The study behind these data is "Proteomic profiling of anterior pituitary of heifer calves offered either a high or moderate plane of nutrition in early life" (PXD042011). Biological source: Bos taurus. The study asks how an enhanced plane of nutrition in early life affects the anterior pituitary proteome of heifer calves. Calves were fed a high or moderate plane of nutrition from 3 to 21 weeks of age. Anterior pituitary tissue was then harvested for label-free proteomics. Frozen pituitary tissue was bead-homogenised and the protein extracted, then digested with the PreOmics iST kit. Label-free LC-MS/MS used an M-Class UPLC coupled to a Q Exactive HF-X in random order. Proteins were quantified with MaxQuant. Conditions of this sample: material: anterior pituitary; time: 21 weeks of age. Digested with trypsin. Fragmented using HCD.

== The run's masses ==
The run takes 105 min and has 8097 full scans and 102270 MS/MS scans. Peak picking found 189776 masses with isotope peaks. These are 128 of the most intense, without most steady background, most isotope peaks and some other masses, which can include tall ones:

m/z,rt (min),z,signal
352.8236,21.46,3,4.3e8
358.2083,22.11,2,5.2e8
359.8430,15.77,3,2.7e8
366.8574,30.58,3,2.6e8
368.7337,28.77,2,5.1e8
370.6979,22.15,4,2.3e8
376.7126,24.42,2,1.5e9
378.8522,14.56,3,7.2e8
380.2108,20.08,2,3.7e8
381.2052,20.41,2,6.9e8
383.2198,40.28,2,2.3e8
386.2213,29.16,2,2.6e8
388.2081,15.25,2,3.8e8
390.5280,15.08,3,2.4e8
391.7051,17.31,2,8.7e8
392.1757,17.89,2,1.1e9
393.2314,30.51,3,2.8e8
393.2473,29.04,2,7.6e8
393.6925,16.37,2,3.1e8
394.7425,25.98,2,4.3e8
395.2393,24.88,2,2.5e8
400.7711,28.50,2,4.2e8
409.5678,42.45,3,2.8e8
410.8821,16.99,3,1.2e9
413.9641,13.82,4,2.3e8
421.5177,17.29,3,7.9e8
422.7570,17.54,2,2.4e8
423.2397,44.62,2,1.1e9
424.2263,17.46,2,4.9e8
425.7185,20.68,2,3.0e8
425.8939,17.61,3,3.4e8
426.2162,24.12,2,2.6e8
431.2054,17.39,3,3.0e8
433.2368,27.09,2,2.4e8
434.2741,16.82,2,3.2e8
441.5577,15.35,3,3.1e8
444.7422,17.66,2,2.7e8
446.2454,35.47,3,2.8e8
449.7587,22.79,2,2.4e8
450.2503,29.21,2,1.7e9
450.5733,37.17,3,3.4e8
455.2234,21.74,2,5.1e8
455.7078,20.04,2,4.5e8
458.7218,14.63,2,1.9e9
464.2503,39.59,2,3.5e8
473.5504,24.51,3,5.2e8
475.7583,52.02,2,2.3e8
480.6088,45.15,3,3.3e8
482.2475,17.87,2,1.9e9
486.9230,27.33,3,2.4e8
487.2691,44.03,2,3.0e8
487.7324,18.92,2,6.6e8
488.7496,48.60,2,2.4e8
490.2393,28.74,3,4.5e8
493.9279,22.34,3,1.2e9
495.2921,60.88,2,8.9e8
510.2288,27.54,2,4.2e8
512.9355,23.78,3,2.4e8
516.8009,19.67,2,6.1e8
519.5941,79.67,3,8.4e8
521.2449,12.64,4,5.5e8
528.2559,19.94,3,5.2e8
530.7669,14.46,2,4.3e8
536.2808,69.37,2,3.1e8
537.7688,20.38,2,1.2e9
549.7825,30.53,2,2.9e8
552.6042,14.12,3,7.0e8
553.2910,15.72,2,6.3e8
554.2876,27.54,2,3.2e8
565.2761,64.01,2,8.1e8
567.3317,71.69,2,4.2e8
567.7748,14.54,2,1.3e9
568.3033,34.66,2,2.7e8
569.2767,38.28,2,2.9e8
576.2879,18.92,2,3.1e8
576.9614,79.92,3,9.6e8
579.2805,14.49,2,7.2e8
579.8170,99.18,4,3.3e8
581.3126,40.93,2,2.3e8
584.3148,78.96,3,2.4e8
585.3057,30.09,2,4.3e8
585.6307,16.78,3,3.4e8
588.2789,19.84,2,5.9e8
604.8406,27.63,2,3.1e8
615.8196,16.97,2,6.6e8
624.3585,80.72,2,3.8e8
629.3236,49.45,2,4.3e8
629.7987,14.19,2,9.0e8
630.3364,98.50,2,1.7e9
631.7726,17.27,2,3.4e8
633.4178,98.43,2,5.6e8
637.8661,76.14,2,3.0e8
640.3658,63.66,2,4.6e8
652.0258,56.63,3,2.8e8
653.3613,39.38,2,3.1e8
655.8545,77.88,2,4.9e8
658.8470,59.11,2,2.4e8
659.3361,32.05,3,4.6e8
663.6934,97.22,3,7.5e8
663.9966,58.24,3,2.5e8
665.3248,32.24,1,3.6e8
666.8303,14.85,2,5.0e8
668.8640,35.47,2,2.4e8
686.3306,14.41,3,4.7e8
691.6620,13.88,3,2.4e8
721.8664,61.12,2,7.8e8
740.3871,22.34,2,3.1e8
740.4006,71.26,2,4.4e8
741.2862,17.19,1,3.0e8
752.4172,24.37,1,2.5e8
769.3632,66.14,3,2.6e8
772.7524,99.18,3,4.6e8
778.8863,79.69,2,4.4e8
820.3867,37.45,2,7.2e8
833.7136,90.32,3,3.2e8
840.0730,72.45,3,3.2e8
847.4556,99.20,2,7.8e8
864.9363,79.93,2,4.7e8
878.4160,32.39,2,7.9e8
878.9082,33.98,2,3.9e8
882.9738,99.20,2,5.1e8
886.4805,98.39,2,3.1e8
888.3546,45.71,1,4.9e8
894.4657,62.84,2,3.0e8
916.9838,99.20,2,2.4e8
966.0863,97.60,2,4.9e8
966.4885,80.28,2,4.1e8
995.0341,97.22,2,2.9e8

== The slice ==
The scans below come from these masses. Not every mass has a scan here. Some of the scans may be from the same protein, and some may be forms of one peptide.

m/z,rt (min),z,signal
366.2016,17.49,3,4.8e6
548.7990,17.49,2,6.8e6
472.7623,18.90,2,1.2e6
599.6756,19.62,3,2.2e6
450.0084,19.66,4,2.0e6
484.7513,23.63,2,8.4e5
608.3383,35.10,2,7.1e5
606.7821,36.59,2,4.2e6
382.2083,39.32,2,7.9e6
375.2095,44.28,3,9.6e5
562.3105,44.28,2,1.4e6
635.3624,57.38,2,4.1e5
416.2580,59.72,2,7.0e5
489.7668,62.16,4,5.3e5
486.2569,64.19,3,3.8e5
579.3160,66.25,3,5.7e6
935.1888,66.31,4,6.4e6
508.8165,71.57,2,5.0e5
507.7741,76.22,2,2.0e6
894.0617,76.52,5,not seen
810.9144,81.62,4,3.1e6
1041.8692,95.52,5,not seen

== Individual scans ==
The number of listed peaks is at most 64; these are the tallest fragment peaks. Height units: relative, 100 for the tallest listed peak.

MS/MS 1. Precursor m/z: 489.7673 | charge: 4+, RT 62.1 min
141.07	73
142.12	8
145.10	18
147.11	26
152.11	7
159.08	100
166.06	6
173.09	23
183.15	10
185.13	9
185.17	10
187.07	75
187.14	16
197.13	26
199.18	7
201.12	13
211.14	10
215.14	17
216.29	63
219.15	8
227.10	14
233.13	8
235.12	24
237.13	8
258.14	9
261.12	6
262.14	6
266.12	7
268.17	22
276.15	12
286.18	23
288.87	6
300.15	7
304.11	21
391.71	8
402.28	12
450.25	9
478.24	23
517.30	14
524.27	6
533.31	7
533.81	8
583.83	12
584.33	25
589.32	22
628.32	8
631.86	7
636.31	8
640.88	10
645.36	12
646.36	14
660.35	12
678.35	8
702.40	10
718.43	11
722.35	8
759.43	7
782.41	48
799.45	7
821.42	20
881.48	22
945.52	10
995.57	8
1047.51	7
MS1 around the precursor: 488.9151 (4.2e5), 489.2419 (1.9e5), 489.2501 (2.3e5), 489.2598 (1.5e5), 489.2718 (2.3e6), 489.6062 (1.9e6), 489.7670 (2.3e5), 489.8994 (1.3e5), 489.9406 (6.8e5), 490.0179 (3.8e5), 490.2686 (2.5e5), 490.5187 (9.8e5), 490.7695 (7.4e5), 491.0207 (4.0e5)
Ranking:
1. RSSFLSVPHWIEDVRK (confidence 90%)
Source protein: RAB43, member RAS oncogene family (RAB43, A0A3Q1M591)
Explained peaks:
ion	m/z
y1	147.11
b4	478.24
y5	646.36
y4	517.30
b6-H2O	660.35
y3	402.28
y7	945.52
a4	450.25
b6	678.35
y6	759.43

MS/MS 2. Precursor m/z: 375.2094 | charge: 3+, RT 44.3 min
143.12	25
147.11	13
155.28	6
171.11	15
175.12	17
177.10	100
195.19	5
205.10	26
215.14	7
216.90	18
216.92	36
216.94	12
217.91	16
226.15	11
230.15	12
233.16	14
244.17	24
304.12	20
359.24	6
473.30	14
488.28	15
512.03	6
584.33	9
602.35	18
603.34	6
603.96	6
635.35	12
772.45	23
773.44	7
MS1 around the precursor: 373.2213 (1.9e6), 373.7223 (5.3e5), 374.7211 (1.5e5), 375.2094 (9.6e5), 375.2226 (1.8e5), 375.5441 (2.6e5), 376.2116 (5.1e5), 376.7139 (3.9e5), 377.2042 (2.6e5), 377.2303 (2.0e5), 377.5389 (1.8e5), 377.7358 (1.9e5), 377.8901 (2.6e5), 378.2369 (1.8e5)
Ranking:
1. GFFGLETKPK (confidence 99%)
Source protein: KIAA0513 (KIAA0513, E1BGF1)
Explained peaks:
ion	m/z
a2	177.10
b2	205.10
int(GL-CO)	143.12
y2	244.17
y7	772.45
y5	602.35
int(GL)	171.11
y4	473.30
y1	147.11
int(TK)	230.15
y2-H2O	226.15
y5-H2O	584.33

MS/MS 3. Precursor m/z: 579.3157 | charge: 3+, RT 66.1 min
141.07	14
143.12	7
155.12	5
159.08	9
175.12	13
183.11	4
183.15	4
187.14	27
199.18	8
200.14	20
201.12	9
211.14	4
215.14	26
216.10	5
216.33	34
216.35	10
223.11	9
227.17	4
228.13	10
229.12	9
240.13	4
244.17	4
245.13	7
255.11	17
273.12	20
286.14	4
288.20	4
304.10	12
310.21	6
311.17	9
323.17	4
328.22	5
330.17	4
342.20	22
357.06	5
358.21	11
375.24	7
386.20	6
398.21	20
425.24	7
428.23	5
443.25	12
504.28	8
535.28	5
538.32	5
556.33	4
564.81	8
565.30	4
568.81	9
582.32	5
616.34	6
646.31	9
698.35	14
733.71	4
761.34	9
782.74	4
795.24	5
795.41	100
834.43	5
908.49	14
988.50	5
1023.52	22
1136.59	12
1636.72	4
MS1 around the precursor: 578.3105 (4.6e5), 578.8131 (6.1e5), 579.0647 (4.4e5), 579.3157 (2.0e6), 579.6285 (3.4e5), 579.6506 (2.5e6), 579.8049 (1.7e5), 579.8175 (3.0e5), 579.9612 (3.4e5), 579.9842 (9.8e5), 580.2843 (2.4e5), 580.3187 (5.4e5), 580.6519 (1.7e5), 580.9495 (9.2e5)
Ranking:
1. GTNLTLIDLPGHESLR (confidence 99%)
Source protein: Signal recognition particle receptor subunit beta (A0AAA9TYX6)
Explained peaks:
ion	m/z
y7	795.41
int(LT-CO)	187.14
int(LT)	215.14
int(LID)	342.20
y9	1023.52
int(NL-CO)	200.14
y7 2+	398.21
b3	273.12
b3-H2O	255.11
y8	908.49
y6	698.35
b2-H2O	141.07
y1	175.12
int(TLID)	443.25
y10	1136.59
y3-NH3	358.21
int(NL)	228.13
b2	159.08
y10 2+	568.81
int(ID)	229.12
int(SL)	201.12
int(LI-CO)	199.18
y4	504.28
y3	375.24
a3	245.13
y11-H2O 2+	616.34
b4	386.20
int(LTL-H2O)	310.21
int(TN)	216.10
b6-H2O	582.32
int(LTL)	328.22
int(ESL)	330.17
int(LP-CO)	183.15
int(SL-H2O)	183.11
int(LP)	211.14
y2	288.20
int(LI)	227.17

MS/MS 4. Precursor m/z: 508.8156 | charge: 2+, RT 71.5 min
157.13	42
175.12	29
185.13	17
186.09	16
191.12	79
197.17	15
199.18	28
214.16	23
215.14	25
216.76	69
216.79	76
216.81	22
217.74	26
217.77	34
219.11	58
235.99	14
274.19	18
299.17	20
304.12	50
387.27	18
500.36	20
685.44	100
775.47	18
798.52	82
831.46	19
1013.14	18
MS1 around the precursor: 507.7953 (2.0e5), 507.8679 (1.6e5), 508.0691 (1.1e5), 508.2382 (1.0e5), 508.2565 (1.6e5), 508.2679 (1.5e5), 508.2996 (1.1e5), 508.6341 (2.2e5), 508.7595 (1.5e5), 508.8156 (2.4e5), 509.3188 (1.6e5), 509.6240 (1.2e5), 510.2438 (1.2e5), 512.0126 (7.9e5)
Ranking:
1. AFLGQILVR (confidence 99%)
Source protein: DNA-3-methyladenine glycosylase II (MPG, F1MKN2)
Explained peaks:
ion	m/z
y6	685.44
y7	798.52
a2	191.12
b2	219.11
y1	175.12
int(LGQ)	299.17
y4	500.36
y3	387.27
y2	274.19
int(GQ)	186.09

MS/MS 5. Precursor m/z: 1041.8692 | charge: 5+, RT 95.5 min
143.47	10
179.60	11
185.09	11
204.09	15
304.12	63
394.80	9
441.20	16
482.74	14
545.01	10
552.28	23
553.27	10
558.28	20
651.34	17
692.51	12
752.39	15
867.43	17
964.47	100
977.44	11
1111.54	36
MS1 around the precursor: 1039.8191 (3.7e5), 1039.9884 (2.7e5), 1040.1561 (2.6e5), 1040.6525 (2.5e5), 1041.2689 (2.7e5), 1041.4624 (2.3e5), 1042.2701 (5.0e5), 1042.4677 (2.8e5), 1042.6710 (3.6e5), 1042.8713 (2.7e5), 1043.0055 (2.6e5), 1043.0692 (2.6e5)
Ranking: unknown

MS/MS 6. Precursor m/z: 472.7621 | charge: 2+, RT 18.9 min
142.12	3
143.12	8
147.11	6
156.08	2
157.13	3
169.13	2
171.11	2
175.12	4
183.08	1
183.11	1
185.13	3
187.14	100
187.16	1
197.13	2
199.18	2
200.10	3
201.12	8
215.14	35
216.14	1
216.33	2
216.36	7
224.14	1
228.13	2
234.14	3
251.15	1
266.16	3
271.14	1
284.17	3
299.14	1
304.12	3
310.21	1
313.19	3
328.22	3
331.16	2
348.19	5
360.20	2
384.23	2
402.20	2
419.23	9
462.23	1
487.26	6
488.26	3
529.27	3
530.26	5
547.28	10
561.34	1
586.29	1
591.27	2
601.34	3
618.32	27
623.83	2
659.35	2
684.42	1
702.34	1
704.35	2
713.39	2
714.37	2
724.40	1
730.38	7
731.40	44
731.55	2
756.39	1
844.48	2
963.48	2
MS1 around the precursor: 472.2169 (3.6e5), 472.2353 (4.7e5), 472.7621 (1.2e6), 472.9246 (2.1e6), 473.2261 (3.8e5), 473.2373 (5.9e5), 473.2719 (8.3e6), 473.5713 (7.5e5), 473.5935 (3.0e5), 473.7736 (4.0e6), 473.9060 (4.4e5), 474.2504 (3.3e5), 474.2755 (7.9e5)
Ranking:
1. TLEIQGQR (confidence 98%)
Source protein: RAB43, member RAS oncogene family (RAB43, A0A3Q1M591)
Explained peaks:
ion	m/z
a2	187.14
b2	215.14
y6	730.38
y1	175.12
y4	488.26
y5	601.34
b2-H2O	197.13
y3	360.20
Probable second peptide in the scan: TLLAQANSK (2+, m/z 473.27): y1 147.11, y2 234.14, b3 328.22, y3 348.19, y4 419.23, y5 547.28, y6 618.32, y7 731.40, y8 844.48

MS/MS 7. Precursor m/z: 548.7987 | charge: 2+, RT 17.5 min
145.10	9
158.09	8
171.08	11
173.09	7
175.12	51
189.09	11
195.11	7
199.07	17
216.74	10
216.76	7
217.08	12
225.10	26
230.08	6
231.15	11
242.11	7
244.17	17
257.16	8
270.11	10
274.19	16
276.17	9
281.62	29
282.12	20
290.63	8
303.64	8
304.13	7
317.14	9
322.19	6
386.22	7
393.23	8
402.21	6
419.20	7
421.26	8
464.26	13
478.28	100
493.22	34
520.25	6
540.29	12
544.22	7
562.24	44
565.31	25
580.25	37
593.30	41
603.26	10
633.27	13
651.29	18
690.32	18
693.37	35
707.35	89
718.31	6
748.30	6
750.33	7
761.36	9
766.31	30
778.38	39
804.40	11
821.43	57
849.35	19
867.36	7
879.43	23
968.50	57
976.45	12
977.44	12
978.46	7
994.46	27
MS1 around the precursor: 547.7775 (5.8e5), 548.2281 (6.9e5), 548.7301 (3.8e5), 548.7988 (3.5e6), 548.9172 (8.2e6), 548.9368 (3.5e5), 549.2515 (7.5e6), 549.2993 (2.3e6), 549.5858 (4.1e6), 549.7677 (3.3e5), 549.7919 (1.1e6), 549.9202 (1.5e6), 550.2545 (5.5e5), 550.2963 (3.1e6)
Ranking:
1. KFQQTAAFR (confidence 99%)
Source protein: Leucine zipper transcription factor-like protein 1 (LZTFL1, Q3ZBL4)
Explained peaks:
ion	m/z
y7	821.43
y8	968.50
y1	175.12
y6	693.37
y5	565.31
y4	464.26
precursor-NH3 2+	540.29
y7-NH3	804.40
b2	276.17
y1-NH3	158.09
y3	393.23
b3-H2O	386.22
y2	322.19
y7-H2O 2+	402.21

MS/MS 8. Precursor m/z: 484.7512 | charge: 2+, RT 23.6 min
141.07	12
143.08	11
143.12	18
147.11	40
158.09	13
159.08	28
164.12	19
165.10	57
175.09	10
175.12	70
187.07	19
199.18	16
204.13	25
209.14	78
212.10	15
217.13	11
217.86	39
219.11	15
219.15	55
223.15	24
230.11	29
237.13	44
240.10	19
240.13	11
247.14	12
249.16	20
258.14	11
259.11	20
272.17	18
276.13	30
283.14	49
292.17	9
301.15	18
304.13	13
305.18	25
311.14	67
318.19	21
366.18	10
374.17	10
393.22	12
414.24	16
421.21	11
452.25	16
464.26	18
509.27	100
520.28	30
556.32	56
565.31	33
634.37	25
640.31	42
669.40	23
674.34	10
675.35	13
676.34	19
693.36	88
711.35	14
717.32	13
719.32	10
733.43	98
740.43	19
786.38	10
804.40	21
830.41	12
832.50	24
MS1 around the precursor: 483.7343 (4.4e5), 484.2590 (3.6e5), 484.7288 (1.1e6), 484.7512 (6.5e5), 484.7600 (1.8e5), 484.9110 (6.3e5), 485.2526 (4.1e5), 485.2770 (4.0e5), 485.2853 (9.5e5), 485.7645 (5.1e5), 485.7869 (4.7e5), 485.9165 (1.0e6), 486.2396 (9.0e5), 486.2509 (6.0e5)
Compared with scan 7, the neutral mass is about 128.10 Da lighter. Shared peaks include scan 7's y1, y3, y4, y5 and y6.
Ranking:
1. FQQTAAFR (confidence 99%)
Source protein: Leucine zipper transcription factor-like protein 1 (LZTFL1, Q3ZBL4)
Explained peaks:
ion	m/z
y6	693.36
y1	175.12
y5	565.31
b2	276.13
y7-NH3	804.40
b2-NH3	259.11
y6-NH3	676.34
y4	464.26
y1-NH3	158.09
y6-H2O	675.35
y3	393.22
Probable second peptide in the scan: EGAAMGFTGK (2+, m/z 484.73): y1 147.11, b2 187.07, y2 204.13, y3 305.18, y4 452.25, y5 509.27, y6 640.31, y7 711.35

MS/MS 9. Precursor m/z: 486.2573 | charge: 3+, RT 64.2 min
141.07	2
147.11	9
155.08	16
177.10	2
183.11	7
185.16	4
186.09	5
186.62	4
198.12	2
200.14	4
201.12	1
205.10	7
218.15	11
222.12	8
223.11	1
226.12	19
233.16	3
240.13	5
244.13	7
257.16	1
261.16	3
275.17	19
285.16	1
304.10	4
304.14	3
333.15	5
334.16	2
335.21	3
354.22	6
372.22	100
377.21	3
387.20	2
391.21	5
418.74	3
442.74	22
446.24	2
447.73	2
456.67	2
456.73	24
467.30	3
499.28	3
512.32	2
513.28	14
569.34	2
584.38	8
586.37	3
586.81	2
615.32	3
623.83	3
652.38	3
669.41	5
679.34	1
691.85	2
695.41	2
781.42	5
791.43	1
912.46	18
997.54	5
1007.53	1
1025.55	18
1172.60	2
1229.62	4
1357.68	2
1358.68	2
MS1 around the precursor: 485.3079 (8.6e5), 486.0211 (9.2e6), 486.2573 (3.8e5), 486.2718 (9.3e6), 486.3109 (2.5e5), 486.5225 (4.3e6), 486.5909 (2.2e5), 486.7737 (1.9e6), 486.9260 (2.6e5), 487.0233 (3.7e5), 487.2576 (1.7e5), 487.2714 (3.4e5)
Ranking:
1. VQDERRQLQER (confidence 70%)
Source protein: Ciliary rootlet coiled-coil, rootletin (CROCC, E1BBS9), if the peptide is right
Explained peaks:
ion	m/z
b7 2+	456.73
b8	1025.55
b7	912.46
b8 2+	513.28
a8	997.54
y9	1229.62
a2	200.14
y9 2+	615.32
b7-H2O 2+	447.73
y10 iso1	1358.68
y10	1357.68
b8-H2O	1007.53
y10 2+	679.34

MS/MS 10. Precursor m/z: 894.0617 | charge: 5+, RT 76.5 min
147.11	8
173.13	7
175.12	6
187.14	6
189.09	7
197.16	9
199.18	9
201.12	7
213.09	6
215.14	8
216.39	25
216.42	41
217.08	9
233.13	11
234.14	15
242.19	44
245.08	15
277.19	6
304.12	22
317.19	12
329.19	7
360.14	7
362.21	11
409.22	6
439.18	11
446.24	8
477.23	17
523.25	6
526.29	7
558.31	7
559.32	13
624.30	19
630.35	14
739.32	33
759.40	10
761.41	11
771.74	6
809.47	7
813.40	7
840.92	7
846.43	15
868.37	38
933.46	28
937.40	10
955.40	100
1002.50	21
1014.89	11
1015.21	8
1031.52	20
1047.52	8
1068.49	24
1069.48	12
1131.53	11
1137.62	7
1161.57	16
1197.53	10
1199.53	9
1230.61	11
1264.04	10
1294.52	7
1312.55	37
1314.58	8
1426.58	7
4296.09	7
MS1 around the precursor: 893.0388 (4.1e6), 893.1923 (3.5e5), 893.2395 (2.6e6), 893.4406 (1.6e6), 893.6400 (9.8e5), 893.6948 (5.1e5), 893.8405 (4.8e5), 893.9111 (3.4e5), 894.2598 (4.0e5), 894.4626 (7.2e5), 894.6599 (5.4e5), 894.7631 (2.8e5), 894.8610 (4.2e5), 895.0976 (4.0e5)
Ranking:
1. LKPATDKDGKPLLPEAEEKPKPLSESELIDELSEDFDQSK (confidence 90%)
Source protein: Calpastatin (Q9XSX1)
Explained peaks:
ion	m/z
y8	955.40
b2	242.19
y7	868.37
y11	1312.55
y6	739.32
y9	1068.49
y5	624.30
y4	477.23
int(DE)	245.08
y2	234.14
y3	362.21
y10	1197.53
y8-H2O	937.40
int(TD)	217.08
y1	147.11
int(TD-CO)	189.09
int(LS)	201.12
int(LS-CO)	173.13

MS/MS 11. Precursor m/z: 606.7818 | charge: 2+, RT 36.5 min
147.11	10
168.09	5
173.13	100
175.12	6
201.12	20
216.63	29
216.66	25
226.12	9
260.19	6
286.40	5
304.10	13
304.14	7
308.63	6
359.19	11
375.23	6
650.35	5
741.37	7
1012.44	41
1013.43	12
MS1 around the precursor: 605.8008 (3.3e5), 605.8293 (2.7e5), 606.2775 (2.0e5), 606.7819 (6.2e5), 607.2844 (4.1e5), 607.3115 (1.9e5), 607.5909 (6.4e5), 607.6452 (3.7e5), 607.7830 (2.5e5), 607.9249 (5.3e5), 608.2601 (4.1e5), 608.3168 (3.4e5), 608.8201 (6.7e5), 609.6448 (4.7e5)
Ranking:
1. TVDSC[Carbamidomethyl]FQDLK (confidence 99%)
Source protein: Leucine zipper transcription factor-like protein 1 (LZTFL1, Q3ZBL4)
Explained peaks:
ion	m/z
a2	173.13
y8	1012.44
b2	201.12
y1	147.11
y3	375.23
y2	260.19
y5	650.35

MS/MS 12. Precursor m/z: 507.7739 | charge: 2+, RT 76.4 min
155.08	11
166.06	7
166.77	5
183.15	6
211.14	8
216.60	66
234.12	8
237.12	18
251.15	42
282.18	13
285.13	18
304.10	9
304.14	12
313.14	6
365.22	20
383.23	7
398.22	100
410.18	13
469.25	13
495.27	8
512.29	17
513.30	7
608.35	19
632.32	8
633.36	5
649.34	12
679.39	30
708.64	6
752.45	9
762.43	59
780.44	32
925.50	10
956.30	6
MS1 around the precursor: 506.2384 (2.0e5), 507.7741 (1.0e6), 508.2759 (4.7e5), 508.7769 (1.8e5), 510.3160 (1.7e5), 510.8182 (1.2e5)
Ranking: no confident match

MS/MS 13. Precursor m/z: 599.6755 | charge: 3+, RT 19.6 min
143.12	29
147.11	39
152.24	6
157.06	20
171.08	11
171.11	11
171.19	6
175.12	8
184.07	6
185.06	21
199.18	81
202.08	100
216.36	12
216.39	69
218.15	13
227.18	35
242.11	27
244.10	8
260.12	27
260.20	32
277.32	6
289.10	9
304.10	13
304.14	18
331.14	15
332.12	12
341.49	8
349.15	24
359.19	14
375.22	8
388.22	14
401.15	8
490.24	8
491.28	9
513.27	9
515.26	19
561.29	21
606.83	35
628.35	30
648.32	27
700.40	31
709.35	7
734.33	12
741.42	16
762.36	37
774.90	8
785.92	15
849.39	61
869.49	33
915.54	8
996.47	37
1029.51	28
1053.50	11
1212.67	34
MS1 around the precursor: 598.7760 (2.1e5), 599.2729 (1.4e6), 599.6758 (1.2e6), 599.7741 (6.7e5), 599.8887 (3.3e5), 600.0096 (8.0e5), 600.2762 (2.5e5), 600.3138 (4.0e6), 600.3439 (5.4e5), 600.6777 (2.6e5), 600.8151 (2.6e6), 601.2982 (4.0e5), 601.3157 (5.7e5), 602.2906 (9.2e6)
Ranking:
1. LLTSAVPAESKPSKPSGK (confidence 90%)
Source protein: Calpastatin (Q9XSX1)
Explained peaks:
ion	m/z
a2	199.18
y1	147.11
b2	227.18
y12 2+	606.83
y12	1212.67
y7	700.40
int(TSA)	260.12
int(PSG)	242.11
y16 2+	785.92
y4	388.22
int(PAESK)	513.27
y9	915.54
Probable second peptide in the scan: SNFSNSADDIK (2+, m/z 599.27): b2 202.08, y2 260.20, b3 349.15, y3 375.22, y5 561.29, y6 648.32, y7 762.36, y8 849.39, y9 996.47

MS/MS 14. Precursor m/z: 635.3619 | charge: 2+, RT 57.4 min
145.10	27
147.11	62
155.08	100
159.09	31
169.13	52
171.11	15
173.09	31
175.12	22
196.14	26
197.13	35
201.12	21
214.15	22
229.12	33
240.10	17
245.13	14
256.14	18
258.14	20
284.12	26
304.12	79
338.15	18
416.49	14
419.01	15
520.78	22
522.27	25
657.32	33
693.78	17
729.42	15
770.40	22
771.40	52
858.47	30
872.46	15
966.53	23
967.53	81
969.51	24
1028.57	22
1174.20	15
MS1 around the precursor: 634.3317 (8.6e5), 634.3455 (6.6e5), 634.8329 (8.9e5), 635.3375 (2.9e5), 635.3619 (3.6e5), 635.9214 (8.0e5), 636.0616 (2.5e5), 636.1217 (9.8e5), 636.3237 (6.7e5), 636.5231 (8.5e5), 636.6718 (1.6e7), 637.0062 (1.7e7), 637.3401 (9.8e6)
Ranking: no peptide assigned

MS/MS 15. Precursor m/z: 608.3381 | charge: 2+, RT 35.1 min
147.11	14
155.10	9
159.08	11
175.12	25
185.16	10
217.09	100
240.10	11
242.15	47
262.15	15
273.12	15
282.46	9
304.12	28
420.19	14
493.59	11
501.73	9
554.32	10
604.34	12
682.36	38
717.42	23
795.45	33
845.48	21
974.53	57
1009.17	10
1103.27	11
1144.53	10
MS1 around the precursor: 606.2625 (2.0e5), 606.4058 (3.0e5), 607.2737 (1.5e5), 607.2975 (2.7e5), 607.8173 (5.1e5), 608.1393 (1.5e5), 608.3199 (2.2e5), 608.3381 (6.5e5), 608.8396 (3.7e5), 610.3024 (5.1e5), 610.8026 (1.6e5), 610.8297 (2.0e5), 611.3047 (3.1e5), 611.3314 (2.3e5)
Ranking:
1. LQEQLTQLSR (confidence 99%)
Source protein: Ciliary rootlet coiled-coil, rootletin (CROCC, E1BBS9)
Explained peaks:
ion	m/z
y8	974.53
b2	242.15
y1	175.12
y6	717.42
y7	845.48
y2	262.15
y5	604.34

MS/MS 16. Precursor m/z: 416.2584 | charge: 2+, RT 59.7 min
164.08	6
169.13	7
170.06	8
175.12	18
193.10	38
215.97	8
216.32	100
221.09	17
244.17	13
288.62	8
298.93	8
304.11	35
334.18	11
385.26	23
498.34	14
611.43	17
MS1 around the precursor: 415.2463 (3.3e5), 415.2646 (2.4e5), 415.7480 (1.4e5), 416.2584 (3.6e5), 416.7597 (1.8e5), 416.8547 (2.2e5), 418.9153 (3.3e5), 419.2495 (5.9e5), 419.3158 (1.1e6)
Ranking:
1. GYLLPLR (confidence 99%)
Source protein: Synaptotagmin-like protein 4 (SYTL4, A0A3Q1LN74)
Explained peaks:
ion	m/z
a2	193.10
y3	385.26
y1	175.12
b2	221.09
y5	611.43
y4	498.34
b3	334.18

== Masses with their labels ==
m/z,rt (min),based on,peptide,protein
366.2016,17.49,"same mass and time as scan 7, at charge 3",KFQQTAAFR,LZTFL1
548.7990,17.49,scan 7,KFQQTAAFR,LZTFL1
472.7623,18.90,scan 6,TLEIQGQR,RAB43
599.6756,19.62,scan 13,LLTSAVPAESKPSKPSGK,Calpastatin (Q9XSX1)
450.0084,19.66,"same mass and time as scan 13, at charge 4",LLTSAVPAESKPSKPSGK,Calpastatin (Q9XSX1)
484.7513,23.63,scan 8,FQQTAAFR,LZTFL1
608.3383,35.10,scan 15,LQEQLTQLSR,CROCC
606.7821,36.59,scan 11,TVDSC[Carbamidomethyl]FQDLK,LZTFL1
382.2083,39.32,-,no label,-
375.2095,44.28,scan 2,GFFGLETKPK,KIAA0513 (E1BGF1)
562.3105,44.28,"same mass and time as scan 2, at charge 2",GFFGLETKPK,KIAA0513 (E1BGF1)
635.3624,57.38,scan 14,no label,-
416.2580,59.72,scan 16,GYLLPLR,SYTL4
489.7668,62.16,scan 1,RSSFLSVPHWIEDVRK,RAB43
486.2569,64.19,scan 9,VQDERRQLQER (uncertain),"CROCC, if the peptide is right"
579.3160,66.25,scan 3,GTNLTLIDLPGHESLR,Signal recognition particle receptor subunit beta (A0AAA9TYX6)
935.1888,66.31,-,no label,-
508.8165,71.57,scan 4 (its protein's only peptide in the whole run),AFLGQILVR,MPG (rests on one peptide)
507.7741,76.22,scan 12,no label,-
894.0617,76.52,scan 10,LKPATDKDGKPLLPEAEEKPKPLSESELIDELSEDFDQSK,Calpastatin (Q9XSX1)
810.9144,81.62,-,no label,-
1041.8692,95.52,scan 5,no label,-

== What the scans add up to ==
- Scans 1 and 6: 2 peptides of RAB43, member RAS oncogene family (RAB43, A0A3Q1M591). These scans cover residues 57-64 and 101-116 of its 421 residues.
- Scans 7, 8 and 11: 3 peptides of Leucine zipper transcription factor-like protein 1 (LZTFL1, Q3ZBL4). These scans cover residues 31-40 and 264-272 of its 299 residues.
- Scans 10 and 13: 2 peptides of Calpastatin (Q9XSX1). These scans cover residues 203-220 and 412-451 of its 786 residues.